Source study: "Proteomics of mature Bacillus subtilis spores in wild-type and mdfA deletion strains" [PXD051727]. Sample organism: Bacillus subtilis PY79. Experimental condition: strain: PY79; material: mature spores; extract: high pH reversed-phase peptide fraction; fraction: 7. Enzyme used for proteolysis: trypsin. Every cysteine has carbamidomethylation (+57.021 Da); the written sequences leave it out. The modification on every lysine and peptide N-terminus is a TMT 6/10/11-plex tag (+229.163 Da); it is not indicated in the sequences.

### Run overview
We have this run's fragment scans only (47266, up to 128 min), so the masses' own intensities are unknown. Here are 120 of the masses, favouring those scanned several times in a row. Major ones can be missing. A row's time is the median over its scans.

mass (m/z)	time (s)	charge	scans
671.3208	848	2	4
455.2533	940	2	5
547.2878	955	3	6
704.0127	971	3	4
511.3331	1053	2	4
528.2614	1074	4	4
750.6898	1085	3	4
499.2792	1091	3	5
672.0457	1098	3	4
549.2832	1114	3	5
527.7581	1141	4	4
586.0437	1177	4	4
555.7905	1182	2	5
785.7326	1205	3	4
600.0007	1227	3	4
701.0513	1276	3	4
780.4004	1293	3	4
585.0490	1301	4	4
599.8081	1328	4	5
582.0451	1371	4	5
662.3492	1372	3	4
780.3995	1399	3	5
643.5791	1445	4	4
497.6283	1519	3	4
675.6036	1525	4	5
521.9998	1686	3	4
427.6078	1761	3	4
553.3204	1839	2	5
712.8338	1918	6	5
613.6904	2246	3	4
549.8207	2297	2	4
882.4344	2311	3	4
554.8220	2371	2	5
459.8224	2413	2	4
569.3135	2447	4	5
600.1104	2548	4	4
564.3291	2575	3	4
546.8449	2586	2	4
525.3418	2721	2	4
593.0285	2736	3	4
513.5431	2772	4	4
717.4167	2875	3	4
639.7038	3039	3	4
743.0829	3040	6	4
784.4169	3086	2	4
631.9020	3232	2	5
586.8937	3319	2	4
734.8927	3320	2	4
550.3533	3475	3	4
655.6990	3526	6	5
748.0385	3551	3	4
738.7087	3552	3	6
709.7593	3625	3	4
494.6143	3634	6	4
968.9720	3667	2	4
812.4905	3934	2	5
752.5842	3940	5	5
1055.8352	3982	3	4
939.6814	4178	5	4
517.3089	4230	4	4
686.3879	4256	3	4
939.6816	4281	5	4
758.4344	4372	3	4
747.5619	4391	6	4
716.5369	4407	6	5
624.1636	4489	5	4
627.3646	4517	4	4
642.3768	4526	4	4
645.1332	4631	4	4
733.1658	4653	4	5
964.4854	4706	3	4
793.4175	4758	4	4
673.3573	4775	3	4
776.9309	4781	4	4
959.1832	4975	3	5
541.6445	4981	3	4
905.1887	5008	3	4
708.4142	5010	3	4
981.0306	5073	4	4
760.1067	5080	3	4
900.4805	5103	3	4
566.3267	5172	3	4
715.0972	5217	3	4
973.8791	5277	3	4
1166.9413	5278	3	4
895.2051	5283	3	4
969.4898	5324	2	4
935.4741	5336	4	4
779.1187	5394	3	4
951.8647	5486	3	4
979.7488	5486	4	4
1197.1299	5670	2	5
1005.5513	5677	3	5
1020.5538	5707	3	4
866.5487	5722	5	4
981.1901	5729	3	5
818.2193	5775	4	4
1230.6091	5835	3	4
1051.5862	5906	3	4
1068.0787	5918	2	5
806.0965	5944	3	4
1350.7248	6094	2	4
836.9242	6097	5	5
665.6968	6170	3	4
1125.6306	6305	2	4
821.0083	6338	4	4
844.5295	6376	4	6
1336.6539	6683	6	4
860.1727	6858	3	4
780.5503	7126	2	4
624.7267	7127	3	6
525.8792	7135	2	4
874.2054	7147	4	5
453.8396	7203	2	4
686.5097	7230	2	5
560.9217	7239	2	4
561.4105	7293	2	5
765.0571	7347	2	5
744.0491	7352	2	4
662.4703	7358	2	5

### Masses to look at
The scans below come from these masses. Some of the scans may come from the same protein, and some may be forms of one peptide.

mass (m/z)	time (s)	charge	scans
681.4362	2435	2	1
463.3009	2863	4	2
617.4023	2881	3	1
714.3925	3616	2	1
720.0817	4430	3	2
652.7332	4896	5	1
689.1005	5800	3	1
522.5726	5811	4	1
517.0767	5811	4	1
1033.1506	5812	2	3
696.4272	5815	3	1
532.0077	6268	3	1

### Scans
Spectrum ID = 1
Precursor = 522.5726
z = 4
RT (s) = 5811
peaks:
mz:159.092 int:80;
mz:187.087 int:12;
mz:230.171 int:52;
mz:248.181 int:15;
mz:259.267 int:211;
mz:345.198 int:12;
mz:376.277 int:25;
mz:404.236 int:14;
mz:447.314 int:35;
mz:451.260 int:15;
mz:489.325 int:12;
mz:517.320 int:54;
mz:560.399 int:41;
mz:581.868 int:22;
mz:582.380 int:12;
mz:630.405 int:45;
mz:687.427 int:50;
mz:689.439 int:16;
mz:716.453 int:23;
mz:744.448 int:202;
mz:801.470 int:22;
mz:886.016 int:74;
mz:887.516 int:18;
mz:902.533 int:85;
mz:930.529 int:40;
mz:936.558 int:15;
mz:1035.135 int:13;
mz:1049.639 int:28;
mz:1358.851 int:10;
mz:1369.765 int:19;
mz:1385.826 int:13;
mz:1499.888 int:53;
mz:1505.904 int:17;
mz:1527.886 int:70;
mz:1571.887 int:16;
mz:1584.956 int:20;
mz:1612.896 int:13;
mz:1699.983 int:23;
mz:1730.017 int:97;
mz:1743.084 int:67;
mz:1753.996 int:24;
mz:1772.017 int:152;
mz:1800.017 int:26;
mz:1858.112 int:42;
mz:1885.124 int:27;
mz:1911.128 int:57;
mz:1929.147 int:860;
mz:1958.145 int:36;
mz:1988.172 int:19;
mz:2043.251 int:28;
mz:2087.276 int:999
Peptide call: DKFSLLLTEIAK and a sodium ion in place of a proton (+21.982 Da), position not fixed by the fragments
Estimated probability: 0.40
Lower-ranked matches: n/a
Protein: UPF0111 protein YkaA (ykaA, O34454), if the peptide is right
Interpreted peaks:
m/z 2087.276: parent
m/z 1527.886: b9
m/z 1743.084: y11
m/z 1499.888: a9
m/z 230.171: whole tag
m/z 560.399: y3
m/z 447.314: y2
m/z 1049.639: b5
m/z 376.277: y1
m/z 581.868: b6(2+)
m/z 936.558: b4
m/z 1385.826: y10
m/z 345.198: b1
m/z 1358.851: b8-H2O

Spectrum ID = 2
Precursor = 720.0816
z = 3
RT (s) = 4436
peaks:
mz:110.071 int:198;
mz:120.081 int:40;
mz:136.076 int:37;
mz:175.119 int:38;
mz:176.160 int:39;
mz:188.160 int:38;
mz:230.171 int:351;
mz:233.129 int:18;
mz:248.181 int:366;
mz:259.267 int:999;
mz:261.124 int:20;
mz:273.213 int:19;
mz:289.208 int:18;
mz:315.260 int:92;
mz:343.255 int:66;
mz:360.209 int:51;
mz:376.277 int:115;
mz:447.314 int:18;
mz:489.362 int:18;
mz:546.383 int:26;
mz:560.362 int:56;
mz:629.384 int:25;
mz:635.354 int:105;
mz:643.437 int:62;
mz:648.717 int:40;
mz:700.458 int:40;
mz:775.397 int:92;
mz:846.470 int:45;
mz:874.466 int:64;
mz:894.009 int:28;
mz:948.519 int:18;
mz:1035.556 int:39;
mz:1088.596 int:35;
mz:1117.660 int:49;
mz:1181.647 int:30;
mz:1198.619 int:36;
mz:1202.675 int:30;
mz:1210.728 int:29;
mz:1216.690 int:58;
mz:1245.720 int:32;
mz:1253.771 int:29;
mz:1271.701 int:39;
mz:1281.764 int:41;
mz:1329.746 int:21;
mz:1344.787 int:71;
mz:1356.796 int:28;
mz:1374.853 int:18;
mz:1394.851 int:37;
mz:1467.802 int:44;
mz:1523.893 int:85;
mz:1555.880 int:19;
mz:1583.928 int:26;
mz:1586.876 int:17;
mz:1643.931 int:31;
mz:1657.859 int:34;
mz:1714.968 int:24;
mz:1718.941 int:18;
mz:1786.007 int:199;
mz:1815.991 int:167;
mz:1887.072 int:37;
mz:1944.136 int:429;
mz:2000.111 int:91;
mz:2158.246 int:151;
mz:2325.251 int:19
Peptide call: LPYKYSALEPYISR
Estimated probability: 0.99
Lower-ranked matches: n/a
Protein: Probable superoxide dismutase [Fe] (sodF, O35023)
Interpreted peaks:
m/z 230.171: whole tag
m/z 1815.991: y13
m/z 2158.246: parent
m/z 635.354: y5
m/z 315.260: a1
m/z 1523.893: b9
m/z 343.255: b1
m/z 1281.764: b7
m/z 1035.556: y9
m/z 175.119: y1
m/z 136.076: imm Y
m/z 1394.851: b8
m/z 1198.619: y10
m/z 1253.771: a7
m/z 1210.728: b6
m/z 1555.880: y11
m/z 948.519: y8
m/z 1718.941: y12

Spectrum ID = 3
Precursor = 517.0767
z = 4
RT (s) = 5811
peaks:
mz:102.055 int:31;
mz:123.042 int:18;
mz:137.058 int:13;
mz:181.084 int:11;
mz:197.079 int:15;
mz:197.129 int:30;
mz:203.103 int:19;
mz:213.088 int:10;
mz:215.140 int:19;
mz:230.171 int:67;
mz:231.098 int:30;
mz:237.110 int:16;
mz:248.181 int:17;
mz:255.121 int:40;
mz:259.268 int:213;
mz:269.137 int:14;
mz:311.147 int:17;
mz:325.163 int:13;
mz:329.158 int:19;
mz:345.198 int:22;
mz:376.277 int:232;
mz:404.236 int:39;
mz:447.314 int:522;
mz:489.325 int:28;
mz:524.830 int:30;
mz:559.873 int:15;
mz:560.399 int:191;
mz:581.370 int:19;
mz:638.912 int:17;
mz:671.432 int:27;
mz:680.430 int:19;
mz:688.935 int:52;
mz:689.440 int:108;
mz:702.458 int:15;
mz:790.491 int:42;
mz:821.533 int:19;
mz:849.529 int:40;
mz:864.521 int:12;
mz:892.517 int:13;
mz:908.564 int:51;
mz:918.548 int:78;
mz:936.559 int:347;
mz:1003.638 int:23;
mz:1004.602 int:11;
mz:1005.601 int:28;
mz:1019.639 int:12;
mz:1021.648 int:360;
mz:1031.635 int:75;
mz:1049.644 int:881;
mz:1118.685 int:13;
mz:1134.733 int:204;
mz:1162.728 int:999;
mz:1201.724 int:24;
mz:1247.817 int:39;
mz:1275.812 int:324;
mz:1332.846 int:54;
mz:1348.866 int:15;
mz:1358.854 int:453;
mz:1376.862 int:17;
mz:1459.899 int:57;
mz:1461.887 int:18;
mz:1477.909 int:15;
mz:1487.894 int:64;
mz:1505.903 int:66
Peptide call: DKFSLLLTEIAK
Estimated probability: 0.99
Lower-ranked matches: n/a
Protein: UPF0111 protein YkaA (ykaA, O34454)
Interpreted peaks:
m/z 1162.728: b6
m/z 1049.644: b5
m/z 447.314: y2
m/z 1358.854: b8-H2O
m/z 1021.648: a5
m/z 936.559: b4
m/z 1275.812: b7
m/z 376.277: y1
m/z 1134.733: a6
m/z 560.399: y3
m/z 689.440: y4
m/z 918.548: b4-H2O
m/z 1031.635: b5-H2O
m/z 230.171: whole tag
m/z 1505.903: b9
m/z 1487.894: b9-H2O
m/z 688.935: b8(2+)
m/z 908.564: a4
m/z 790.491: y5
m/z 849.529: b3
m/z 1247.817: a7
m/z 102.055: imm E
m/z 197.129: internal-LT-H2O
m/z 231.098: internal-TE
m/z 671.432: y4-H2O
m/z 345.198: b1
m/z 203.103: internal-TE-CO
m/z 821.533: a3
m/z 215.140: internal-LT
m/z 1376.862: b8
m/z 1477.909: a9
m/z 702.458: b2
m/z 1348.866: a8
m/z 213.088: internal-TE-H2O

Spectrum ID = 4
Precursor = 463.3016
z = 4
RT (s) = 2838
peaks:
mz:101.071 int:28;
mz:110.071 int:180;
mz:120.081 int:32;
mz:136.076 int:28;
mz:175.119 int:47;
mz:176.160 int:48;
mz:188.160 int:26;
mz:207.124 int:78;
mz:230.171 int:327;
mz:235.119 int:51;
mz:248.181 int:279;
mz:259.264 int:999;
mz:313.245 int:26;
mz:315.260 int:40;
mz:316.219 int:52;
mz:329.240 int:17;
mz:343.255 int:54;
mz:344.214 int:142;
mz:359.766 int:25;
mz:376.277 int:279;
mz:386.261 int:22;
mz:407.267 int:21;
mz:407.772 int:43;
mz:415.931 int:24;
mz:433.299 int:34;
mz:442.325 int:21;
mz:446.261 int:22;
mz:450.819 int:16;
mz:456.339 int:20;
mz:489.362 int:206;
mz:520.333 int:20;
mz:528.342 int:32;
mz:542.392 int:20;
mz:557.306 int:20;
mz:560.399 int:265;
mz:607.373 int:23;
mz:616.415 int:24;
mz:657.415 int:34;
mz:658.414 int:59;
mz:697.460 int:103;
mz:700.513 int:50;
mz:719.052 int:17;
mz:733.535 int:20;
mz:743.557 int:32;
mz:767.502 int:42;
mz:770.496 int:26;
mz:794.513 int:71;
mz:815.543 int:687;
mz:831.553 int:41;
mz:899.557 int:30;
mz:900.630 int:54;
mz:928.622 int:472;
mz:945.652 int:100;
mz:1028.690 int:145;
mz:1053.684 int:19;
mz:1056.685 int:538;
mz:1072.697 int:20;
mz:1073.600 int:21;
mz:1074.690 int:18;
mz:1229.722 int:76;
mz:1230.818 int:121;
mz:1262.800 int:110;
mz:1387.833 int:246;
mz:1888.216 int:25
Peptide call: LKDIQPHAIK
Estimated probability: 0.99
Lower-ranked matches: n/a
Protein: UPF0111 protein YkaA (ykaA, O34454)
Interpreted peaks:
m/z 815.543: b3
m/z 1056.685: b5
m/z 928.622: b4
m/z 230.171: whole tag
m/z 376.277: y1
m/z 560.399: y3
m/z 489.362: y2
m/z 110.071: imm H
m/z 1028.690: a5
m/z 697.460: y4
m/z 207.124: internal-PH-CO
m/z 794.513: y5
m/z 343.255: b1
m/z 900.630: a4
m/z 235.119: internal-PH
m/z 700.513: b2
m/z 315.260: a1
m/z 101.071: imm Q
m/z 542.392: y3-H2O
m/z 520.333: b5-NH3(2+)

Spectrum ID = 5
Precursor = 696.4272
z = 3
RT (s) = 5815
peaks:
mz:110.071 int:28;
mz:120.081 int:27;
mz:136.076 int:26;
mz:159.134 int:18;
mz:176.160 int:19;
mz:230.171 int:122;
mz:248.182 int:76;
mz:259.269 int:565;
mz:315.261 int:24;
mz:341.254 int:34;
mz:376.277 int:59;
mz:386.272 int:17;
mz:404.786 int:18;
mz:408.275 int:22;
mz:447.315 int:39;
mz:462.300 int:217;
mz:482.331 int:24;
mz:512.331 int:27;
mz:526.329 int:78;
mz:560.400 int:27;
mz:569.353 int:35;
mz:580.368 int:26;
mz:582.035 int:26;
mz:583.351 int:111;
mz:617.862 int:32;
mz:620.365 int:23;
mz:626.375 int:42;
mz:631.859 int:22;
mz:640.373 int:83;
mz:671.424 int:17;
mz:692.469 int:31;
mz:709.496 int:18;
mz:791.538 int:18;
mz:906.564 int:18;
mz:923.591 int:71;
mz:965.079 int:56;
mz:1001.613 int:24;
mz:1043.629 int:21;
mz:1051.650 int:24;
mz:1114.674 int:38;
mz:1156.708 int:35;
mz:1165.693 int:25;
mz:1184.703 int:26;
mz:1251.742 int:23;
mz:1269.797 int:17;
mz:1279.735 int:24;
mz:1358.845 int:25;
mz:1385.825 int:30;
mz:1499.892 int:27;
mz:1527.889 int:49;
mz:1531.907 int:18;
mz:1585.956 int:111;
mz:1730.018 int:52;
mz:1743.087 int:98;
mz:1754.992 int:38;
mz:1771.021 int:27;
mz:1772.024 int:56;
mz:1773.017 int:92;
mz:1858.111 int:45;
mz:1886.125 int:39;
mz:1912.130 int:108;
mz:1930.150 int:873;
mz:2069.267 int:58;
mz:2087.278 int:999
Peptide call: DKFSLLLTEIAK + a sodium ion in place of a proton (+21.982 Da) (site open)
Estimated probability: 0.40
Lower-ranked matches: n/a
Protein: UPF0111 protein YkaA (ykaA, O34454), if the peptide is right
Interpreted peaks:
m/z 2087.278: parent
m/z 230.171: whole tag
m/z 1743.087: y11
m/z 376.277: y1
m/z 1527.889: b9
m/z 447.315: y2
m/z 1385.825: y10
m/z 1499.892: a9
m/z 120.081: imm F
m/z 560.400: y3
m/z 1358.845: b8-H2O

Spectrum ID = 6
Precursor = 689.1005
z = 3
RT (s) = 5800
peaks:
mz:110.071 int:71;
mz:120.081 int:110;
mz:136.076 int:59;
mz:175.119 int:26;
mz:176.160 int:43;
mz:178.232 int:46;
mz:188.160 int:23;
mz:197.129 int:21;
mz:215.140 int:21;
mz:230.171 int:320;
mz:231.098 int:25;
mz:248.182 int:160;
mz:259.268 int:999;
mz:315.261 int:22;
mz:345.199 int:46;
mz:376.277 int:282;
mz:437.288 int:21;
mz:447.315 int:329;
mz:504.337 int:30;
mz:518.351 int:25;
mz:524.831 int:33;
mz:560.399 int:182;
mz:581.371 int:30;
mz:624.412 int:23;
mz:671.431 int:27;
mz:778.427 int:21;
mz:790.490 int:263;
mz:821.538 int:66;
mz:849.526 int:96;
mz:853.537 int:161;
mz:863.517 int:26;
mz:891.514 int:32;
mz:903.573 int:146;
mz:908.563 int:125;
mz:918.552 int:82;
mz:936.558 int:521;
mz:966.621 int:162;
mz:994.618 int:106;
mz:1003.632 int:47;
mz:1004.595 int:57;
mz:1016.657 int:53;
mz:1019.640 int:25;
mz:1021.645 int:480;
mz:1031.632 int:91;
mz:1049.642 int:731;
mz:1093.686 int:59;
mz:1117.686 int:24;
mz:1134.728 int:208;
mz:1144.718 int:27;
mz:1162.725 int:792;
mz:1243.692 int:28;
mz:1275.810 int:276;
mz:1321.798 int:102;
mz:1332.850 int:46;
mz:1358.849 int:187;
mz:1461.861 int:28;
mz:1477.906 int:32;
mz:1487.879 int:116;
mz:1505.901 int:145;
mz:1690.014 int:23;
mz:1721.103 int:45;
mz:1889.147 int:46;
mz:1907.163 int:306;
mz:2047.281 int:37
Same neutral mass as scan 3, at another charge and at about the same time. Recurring here: scan 3's b5, b6, b7, b9, y1, y2, y3 and y5.
Peptide call: DKFSLLLTEIAK
Estimated probability: 0.99
Lower-ranked matches: n/a
Protein: UPF0111 protein YkaA (ykaA, O34454)
Interpreted peaks:
m/z 1162.725: b6
m/z 1049.642: b5
m/z 936.558: b4
m/z 1021.645: a5
m/z 447.315: y2
m/z 230.171: whole tag
m/z 376.277: y1
m/z 1275.810: b7
m/z 790.490: y5
m/z 1134.728: a6
m/z 1358.849: b8-H2O
m/z 560.399: y3
m/z 903.573: y6
m/z 1505.901: b9
m/z 908.563: a4
m/z 1487.879: b9-H2O
m/z 120.081: imm F
m/z 849.526: b3
m/z 1031.632: b5-H2O
m/z 918.552: b4-H2O
m/z 821.538: a3
m/z 1016.657: y7
m/z 345.199: b1
m/z 1721.103: y11
m/z 1477.906: a9
m/z 671.431: y4-H2O
m/z 1144.718: b6-H2O
m/z 231.098: internal-TE
m/z 1690.014: b11
m/z 197.129: internal-LT-H2O
m/z 215.140: internal-LT

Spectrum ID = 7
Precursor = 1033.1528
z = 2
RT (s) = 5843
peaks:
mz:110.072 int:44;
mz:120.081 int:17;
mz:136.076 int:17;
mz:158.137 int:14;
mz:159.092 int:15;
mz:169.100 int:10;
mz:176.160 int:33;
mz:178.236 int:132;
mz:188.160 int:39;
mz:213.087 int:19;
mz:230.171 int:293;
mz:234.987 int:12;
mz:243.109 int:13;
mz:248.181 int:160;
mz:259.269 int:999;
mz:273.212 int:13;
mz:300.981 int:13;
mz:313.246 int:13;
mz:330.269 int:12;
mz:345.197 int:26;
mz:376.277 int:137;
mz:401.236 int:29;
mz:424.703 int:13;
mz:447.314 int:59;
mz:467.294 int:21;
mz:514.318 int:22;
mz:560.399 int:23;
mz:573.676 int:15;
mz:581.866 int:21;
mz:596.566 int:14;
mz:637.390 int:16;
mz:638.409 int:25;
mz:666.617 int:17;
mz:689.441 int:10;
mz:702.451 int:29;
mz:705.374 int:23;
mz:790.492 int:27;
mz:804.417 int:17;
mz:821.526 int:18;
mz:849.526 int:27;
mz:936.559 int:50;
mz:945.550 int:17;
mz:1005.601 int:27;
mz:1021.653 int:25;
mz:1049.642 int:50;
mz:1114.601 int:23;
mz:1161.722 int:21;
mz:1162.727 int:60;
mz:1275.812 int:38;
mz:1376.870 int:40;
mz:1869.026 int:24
Same neutral mass as scan 6, at another charge. Recurring here: that scan's b4, b5, b6, b7, y1, y2, y3 and y5.
Peptide call: DKFSLLLTEIAK
Estimated probability: 0.90
Lower-ranked matches: n/a
Protein: UPF0111 protein YkaA (ykaA, O34454)
Interpreted peaks:
m/z 230.171: whole tag
m/z 376.277: y1
m/z 1162.727: b6
m/z 447.314: y2
m/z 1049.642: b5
m/z 936.559: b4
m/z 1376.870: b8
m/z 1275.812: b7
m/z 702.451: b2
m/z 790.492: y5
m/z 849.526: b3
m/z 345.197: b1
m/z 1021.653: a5
m/z 638.409: b7(2+)
m/z 560.399: y3
m/z 581.866: b6(2+)
m/z 821.526: a3
m/z 120.081: imm F
m/z 689.441: y4

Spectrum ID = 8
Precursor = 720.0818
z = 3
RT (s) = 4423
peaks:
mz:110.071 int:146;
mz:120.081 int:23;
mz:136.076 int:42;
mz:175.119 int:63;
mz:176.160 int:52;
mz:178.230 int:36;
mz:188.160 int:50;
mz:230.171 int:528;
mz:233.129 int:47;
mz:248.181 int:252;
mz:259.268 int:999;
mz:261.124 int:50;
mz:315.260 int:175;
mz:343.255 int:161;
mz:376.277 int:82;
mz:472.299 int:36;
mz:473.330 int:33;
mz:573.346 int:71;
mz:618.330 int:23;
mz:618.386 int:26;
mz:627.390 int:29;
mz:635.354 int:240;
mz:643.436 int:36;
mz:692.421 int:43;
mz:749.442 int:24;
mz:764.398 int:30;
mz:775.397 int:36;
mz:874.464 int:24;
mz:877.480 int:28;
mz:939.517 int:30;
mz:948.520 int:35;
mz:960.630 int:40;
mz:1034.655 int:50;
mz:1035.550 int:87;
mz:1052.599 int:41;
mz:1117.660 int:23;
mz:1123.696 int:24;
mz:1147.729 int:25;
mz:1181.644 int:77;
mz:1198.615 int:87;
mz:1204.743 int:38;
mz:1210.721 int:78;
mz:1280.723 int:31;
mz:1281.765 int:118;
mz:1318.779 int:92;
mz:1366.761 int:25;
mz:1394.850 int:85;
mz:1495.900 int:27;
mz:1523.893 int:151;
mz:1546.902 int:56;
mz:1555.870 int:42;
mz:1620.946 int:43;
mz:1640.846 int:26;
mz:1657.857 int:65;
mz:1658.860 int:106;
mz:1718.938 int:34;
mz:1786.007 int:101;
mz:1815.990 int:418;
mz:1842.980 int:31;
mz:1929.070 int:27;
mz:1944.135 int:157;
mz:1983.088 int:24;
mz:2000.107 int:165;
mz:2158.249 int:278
The same precursor as scan 2 and at about the same time. The peaks in common include that scan's y1, y5, y8, y9, y10, y11, y12 and y13.
Peptide call: LPYKYSALEPYISR
Estimated probability: 0.99
Lower-ranked matches: n/a
Protein: Probable superoxide dismutase [Fe] (sodF, O35023)
Interpreted peaks:
m/z 230.171: whole tag
m/z 1815.990: y13
m/z 2158.249: parent
m/z 635.354: y5
m/z 315.260: a1
m/z 343.255: b1
m/z 1523.893: b9
m/z 1281.765: b7
m/z 1198.615: y10
m/z 1035.550: y9
m/z 1394.850: b8
m/z 1210.721: b6
m/z 175.119: y1
m/z 1620.946: b10
m/z 136.076: imm Y
m/z 1555.870: y11
m/z 960.630: b4
m/z 948.520: y8
m/z 1718.938: y12
m/z 764.398: y6
m/z 939.517: internal-PYKYSA
m/z 877.480: y7
m/z 1495.900: a9
m/z 618.386: internal-PYK
m/z 1123.696: b5
m/z 618.330: y5-NH3

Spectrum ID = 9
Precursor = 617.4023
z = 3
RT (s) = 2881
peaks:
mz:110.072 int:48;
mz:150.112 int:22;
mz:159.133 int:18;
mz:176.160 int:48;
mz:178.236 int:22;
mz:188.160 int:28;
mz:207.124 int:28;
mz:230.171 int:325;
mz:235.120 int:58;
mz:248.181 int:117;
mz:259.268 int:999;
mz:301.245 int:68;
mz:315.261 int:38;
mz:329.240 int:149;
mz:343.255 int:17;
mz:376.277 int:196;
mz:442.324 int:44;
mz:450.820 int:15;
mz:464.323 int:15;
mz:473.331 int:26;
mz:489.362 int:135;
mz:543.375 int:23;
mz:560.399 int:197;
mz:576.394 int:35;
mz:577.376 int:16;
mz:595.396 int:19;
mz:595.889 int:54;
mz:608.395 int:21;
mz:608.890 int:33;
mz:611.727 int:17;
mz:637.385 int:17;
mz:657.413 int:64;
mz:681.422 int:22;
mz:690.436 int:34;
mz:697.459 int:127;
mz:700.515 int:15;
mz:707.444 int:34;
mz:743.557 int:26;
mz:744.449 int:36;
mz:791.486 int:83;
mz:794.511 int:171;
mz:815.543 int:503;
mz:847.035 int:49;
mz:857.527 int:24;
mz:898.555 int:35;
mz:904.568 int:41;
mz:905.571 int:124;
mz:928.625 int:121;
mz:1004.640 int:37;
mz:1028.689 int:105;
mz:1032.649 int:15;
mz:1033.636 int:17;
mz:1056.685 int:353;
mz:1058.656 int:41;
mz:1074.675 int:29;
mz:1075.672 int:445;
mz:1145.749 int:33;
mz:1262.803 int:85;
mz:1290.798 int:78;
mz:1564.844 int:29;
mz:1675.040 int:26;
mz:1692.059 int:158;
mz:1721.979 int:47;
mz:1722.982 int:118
Same neutral mass as scan 4, in a different charge state. The peaks in common include scan 4's b3, b4, b5, y1, y2, y3, y4 and y5.
Peptide call: LKDIQPHAIK
Estimated probability: 0.90
Lower-ranked matches: n/a
Protein: UPF0111 protein YkaA (ykaA, O34454)
Interpreted peaks:
m/z 815.543: b3
m/z 1056.685: b5
m/z 230.171: whole tag
m/z 560.399: y3
m/z 376.277: y1
m/z 794.511: y5
m/z 489.362: y2
m/z 697.459: y4
m/z 928.625: b4
m/z 1028.689: a5
m/z 1262.803: a7
m/z 1290.798: b7
m/z 110.072: imm H
m/z 315.261: a1
m/z 543.375: y3-NH3
m/z 681.422: b8(2+)
m/z 343.255: b1
m/z 611.727: parent-NH3(3+)
m/z 637.385: b7-NH3(2+)
m/z 577.376: b6(2+)
m/z 700.515: b2
Probably co-isolated: VITNSLK, charge 2, m/z 616.90; its peaks: b2 442.324, y3 576.394, b4 657.413, y4 690.436, b5 744.449, y5 791.486, b6 857.527, y6 904.568

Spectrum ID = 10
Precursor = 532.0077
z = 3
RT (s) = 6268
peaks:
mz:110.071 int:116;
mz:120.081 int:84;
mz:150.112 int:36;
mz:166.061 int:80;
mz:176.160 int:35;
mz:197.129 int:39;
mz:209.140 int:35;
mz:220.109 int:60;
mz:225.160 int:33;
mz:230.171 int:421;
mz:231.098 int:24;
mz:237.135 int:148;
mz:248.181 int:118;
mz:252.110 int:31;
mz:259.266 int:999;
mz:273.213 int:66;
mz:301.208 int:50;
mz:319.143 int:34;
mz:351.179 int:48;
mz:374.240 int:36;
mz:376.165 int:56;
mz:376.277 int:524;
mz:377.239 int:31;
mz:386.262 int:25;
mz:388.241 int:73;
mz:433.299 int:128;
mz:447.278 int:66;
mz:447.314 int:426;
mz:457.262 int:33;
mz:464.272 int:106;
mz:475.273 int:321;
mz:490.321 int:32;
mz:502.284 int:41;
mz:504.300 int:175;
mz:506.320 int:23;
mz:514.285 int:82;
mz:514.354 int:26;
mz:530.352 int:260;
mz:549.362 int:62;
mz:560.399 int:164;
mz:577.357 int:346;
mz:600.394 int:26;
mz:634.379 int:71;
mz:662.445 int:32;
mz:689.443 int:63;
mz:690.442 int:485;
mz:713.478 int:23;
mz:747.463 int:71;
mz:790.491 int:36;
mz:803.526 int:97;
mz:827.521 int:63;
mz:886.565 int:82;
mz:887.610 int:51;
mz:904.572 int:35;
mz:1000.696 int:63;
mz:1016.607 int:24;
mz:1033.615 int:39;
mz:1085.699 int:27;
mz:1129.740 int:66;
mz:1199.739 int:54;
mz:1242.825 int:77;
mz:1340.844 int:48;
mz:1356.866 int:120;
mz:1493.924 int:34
Peptide call: FSLLLTEIAK isolated at M+1
Estimated probability: 0.99
Lower-ranked matches: n/a
Protein: UPF0111 protein YkaA (ykaA, O34454)
Interpreted peaks:
m/z 376.277: y1
m/z 690.442: b4
m/z 447.314: y2
m/z 230.171: whole tag
m/z 577.357: b3
m/z 560.399: y3
m/z 464.272: b2
m/z 803.526: b5
m/z 120.081: imm F
m/z 886.565: b6-H2O
m/z 1129.740: y8
m/z 689.443: y4
m/z 549.362: a3
m/z 1033.615: b7
m/z 790.491: y5
m/z 904.572: b6
m/z 662.445: a4
m/z 377.239: b1

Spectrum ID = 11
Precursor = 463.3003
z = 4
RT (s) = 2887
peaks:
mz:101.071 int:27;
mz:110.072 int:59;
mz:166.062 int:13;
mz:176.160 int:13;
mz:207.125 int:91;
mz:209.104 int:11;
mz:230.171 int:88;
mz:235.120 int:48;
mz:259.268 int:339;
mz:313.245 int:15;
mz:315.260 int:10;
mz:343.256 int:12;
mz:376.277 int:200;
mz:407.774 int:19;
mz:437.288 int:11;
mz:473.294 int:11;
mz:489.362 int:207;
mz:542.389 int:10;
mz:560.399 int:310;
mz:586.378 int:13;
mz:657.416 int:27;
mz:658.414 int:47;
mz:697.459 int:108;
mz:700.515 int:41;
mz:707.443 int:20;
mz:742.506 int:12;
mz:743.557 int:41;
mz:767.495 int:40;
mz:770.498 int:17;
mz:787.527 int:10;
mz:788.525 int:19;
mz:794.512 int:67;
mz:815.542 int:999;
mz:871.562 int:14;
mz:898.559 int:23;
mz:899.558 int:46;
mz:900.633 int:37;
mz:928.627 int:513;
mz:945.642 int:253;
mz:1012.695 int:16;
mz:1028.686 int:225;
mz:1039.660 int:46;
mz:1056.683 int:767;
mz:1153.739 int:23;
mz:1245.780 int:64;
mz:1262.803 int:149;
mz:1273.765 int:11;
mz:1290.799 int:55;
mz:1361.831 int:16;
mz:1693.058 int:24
The same precursor as scan 4. Shared peaks include that scan's b3, b4, b5, y1, y2, y3, y4 and y5.
Peptide call: LKDIQPHAIK
Estimated probability: 0.99
Lower-ranked matches: n/a
Protein: UPF0111 protein YkaA (ykaA, O34454)
Interpreted peaks:
m/z 815.542: b3
m/z 1056.683: b5
m/z 928.627: b4
m/z 560.399: y3
m/z 1028.686: a5
m/z 489.362: y2
m/z 376.277: y1
m/z 1262.803: a7
m/z 697.459: y4
m/z 207.125: internal-PH-CO
m/z 230.171: whole tag
m/z 794.512: y5
m/z 110.072: imm H
m/z 1290.799: b7
m/z 235.120: internal-PH
m/z 1039.660: b5-NH3
m/z 700.515: b2
m/z 900.633: a4
m/z 101.071: imm Q
m/z 1153.739: b6
m/z 1361.831: b8
m/z 586.378: internal-KDI
m/z 343.256: b1
m/z 209.104: internal-HA
m/z 473.294: internal-KD
m/z 1273.765: b7-NH3
m/z 315.260: a1
m/z 542.389: y3-H2O

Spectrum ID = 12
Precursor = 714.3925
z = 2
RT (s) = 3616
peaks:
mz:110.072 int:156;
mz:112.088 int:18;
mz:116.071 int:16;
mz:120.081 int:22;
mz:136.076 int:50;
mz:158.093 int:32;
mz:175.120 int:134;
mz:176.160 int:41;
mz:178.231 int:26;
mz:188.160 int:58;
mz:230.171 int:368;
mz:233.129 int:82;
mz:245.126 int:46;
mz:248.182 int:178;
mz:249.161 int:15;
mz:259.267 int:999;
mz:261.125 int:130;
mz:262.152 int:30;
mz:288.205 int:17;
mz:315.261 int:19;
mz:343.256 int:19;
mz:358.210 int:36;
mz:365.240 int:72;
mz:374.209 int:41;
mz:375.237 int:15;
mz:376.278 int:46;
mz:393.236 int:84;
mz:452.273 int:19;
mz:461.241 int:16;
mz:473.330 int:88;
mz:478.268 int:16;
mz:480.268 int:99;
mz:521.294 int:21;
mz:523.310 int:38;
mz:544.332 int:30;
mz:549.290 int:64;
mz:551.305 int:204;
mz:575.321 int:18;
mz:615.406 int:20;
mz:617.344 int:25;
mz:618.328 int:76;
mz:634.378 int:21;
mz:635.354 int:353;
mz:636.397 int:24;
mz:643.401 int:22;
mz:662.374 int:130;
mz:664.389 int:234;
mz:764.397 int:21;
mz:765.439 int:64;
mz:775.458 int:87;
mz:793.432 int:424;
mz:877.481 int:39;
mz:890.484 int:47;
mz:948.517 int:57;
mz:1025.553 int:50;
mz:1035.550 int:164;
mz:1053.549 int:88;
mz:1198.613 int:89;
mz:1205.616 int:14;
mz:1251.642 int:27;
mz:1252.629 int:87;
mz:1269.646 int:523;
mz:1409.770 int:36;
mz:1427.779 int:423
Relative to scan 2, the neutral mass is about 730.45 Da lighter. Recurring here: that scan's y1, y5, y8 and y9. Shifted by that mass: scan 2's b6 to 480.268 (b2 here), b7 to 551.305 (b3 here), b8 to 664.389 (b4 here), b9 to 793.432 (b5 here).
Peptide call: YSALEPYISR
Estimated probability: 0.99
Lower-ranked matches: n/a
Protein: Probable superoxide dismutase [Fe] (sodF, O35023)
Interpreted peaks:
m/z 793.432: b5
m/z 1427.779: parent
m/z 230.171: whole tag
m/z 635.354: y5
m/z 664.389: b4
m/z 551.305: b3
m/z 1035.550: y9
m/z 175.120: y1
m/z 480.268: b2
m/z 1053.549: b7
m/z 393.236: b1
m/z 618.328: y5-NH3
m/z 365.240: a1
m/z 765.439: a5
m/z 948.517: y8
m/z 1025.553: a7
m/z 136.076: imm Y
m/z 890.484: b6
m/z 245.126: y2-NH3
m/z 374.209: internal-PYI
m/z 877.481: y7
m/z 523.310: a3
m/z 358.210: y3-NH3
m/z 158.093: y1-NH3
m/z 262.152: y2
m/z 617.344: y5-H2O
m/z 636.397: a4
m/z 764.397: y6
m/z 452.273: a2
m/z 112.088: imm R-NH3
m/z 461.241: internal-PYIS
m/z 375.237: y3

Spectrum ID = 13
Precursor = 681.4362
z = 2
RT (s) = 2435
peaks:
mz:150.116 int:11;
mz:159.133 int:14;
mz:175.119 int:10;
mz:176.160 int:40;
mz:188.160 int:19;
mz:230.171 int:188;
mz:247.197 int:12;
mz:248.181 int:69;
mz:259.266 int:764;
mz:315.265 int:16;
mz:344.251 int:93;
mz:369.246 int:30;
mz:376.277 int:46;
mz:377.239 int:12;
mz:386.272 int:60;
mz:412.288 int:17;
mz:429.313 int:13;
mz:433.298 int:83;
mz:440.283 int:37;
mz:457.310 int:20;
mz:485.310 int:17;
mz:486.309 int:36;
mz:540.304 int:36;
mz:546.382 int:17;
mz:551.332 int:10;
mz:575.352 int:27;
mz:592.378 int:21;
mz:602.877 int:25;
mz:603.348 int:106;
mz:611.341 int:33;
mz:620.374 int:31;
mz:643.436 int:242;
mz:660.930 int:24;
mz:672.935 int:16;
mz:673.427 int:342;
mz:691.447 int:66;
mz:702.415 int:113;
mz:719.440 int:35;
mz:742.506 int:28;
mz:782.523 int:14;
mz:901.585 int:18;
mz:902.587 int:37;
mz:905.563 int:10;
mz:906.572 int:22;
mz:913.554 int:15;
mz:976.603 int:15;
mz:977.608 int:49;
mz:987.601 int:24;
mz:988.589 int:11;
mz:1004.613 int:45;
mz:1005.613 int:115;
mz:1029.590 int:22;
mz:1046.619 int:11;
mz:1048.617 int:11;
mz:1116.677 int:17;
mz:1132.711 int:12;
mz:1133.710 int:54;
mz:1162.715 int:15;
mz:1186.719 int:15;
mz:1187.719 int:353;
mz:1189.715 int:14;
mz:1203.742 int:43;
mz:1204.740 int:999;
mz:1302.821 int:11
Peptide call: RAYVPIGK
Estimated probability: 0.99
Lower-ranked matches: n/a
Protein: Probable superoxide dismutase [Fe] (sodF, O35023)
Interpreted peaks:
m/z 643.436: y4
m/z 230.171: whole tag
m/z 702.415: b4-NH3
m/z 603.348: b3-NH3
m/z 433.298: y2
m/z 691.447: a4
m/z 386.272: b1
m/z 376.277: y1
m/z 440.283: b2-NH3
m/z 719.440: b4
m/z 620.374: b3
m/z 742.506: y5
m/z 592.378: a3
m/z 457.310: b2
m/z 546.382: y3
m/z 976.603: y7
m/z 429.313: a2
m/z 905.563: y6

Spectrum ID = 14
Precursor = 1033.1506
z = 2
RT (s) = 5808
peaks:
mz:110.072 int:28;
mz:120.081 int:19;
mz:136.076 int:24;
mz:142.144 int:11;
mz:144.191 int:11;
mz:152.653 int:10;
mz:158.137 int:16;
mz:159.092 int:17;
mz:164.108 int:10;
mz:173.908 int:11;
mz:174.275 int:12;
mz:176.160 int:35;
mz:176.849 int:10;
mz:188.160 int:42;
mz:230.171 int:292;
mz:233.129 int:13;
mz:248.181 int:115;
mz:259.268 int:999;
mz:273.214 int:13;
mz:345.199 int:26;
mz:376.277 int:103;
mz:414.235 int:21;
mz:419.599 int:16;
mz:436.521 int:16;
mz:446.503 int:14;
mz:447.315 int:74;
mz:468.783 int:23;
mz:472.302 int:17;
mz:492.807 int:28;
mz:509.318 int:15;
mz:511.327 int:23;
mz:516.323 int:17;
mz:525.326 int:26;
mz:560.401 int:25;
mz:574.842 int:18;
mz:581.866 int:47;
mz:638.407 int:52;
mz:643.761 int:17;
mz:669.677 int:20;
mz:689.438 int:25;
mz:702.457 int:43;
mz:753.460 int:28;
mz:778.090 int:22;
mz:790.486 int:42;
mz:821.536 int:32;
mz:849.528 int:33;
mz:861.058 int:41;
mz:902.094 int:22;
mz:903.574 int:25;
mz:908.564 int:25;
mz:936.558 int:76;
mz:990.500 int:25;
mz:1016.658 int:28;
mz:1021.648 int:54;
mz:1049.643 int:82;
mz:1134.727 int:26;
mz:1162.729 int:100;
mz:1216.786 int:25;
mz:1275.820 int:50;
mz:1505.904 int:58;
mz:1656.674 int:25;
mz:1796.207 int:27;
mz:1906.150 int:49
The same precursor as scan 7. Recurring here: that scan's b6(2+), b7, b7(2+), y1, y2, y3, y4 and y5.
Peptide call: DKFSLLLTEIAK
Estimated probability: 0.99
Lower-ranked matches: n/a
Protein: UPF0111 protein YkaA (ykaA, O34454)
Interpreted peaks:
m/z 230.171: whole tag
m/z 376.277: y1
m/z 1162.729: b6
m/z 1049.643: b5
m/z 936.558: b4
m/z 447.315: y2
m/z 1505.904: b9
m/z 1021.648: a5
m/z 638.407: b7(2+)
m/z 1275.820: b7
m/z 581.866: b6(2+)
m/z 702.457: b2
m/z 790.486: y5
m/z 861.058: y11(2+)
m/z 849.528: b3
m/z 821.536: a3
m/z 753.460: b9(2+)
m/z 1016.658: y7
m/z 345.199: b1
m/z 1134.727: a6
m/z 1216.786: y9
m/z 560.401: y3
m/z 903.574: y6
m/z 689.438: y4
m/z 908.564: a4
m/z 120.081: imm F

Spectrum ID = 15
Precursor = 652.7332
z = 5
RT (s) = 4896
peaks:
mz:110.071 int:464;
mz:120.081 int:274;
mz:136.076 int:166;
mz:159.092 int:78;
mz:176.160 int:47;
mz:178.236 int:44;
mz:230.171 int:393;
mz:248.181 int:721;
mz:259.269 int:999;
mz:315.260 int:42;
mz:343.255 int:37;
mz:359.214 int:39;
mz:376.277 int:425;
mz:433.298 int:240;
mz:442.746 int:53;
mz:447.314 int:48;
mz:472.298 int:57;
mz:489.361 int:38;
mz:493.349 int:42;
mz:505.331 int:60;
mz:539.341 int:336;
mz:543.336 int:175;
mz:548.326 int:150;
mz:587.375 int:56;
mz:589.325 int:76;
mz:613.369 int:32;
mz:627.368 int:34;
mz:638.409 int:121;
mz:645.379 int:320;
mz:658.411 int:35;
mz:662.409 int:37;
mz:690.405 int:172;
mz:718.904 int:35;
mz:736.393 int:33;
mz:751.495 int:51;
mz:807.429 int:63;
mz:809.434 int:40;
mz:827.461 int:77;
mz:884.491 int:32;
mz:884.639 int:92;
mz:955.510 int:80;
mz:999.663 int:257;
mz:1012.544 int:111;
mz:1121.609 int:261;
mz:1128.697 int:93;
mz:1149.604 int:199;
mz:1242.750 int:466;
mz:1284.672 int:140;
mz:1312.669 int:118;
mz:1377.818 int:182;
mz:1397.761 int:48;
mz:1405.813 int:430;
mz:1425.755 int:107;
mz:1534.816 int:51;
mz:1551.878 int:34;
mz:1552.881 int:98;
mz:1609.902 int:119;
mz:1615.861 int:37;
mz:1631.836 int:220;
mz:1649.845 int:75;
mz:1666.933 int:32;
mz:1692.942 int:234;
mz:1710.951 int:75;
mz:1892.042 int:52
Peptide call: ELAFHGAGHYLHSIFWFSM(ox)HPN(deam)GK isolated at M+1
Estimated probability: 0.90
Lower-ranked matches: n/a
Protein: Probable superoxide dismutase [Fe] (sodF, O35023)
Interpreted peaks:
m/z 110.071: imm H
m/z 376.277: y1
m/z 230.171: whole tag
m/z 645.379: y4
m/z 120.081: imm F
m/z 1121.609: a9
m/z 433.298: y2
m/z 1631.836: b13-H2O
m/z 1149.604: b9
m/z 543.336: b3
m/z 690.405: b4
m/z 136.076: imm Y
m/z 548.326: y3
m/z 1284.672: a10
m/z 1312.669: b10
m/z 1012.544: b8
m/z 1425.755: b11
m/z 159.092: imm W
m/z 827.461: b5
m/z 1649.845: b13
m/z 472.298: b2
m/z 442.746: b6(2+)
m/z 1397.761: a11
m/z 359.214: b1
m/z 662.409: a4
m/z 627.368: y4-H2O
m/z 884.491: b6

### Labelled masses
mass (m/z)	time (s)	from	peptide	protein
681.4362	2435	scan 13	RAYVPIGK	sodF
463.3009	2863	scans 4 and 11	LKDIQPHAIK	ykaA
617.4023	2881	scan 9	LKDIQPHAIK	ykaA
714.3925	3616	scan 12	YSALEPYISR	sodF
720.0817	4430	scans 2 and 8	LPYKYSALEPYISR	sodF
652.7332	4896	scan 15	ELAFHGAGHYLHSIFWFSM(ox)HPN(deam)GK isolated at M+1	sodF
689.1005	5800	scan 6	DKFSLLLTEIAK	ykaA
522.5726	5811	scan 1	DKFSLLLTEIAK and a sodium ion in place of a proton (+21.982 Da), position not fixed by the fragments (only a guess)	ykaA, if the peptide is right
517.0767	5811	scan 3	DKFSLLLTEIAK	ykaA
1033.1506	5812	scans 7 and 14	DKFSLLLTEIAK	ykaA
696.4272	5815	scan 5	DKFSLLLTEIAK, carrying a sodium ion in place of a proton (+21.982 Da) at an undetermined site (only a guess)	ykaA, if the peptide is right
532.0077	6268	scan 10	FSLLLTEIAK isolated at M+1	ykaA

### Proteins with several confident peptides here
- Scans 2, 8, 12, 13 and 15: 4 peptides of Probable superoxide dismutase [Fe] (sodF, O35023). These scans cover residues 72-79, 85-98 and 141-164 of its 281 residues.
- Scans 3, 4, 6, 7, 9, 10, 11 and 14: 3 peptides of UPF0111 protein YkaA (ykaA, O34454). These scans cover residues 7-18 and 135-144 of its 205 residues. Scans 1 and 5 may belong here too.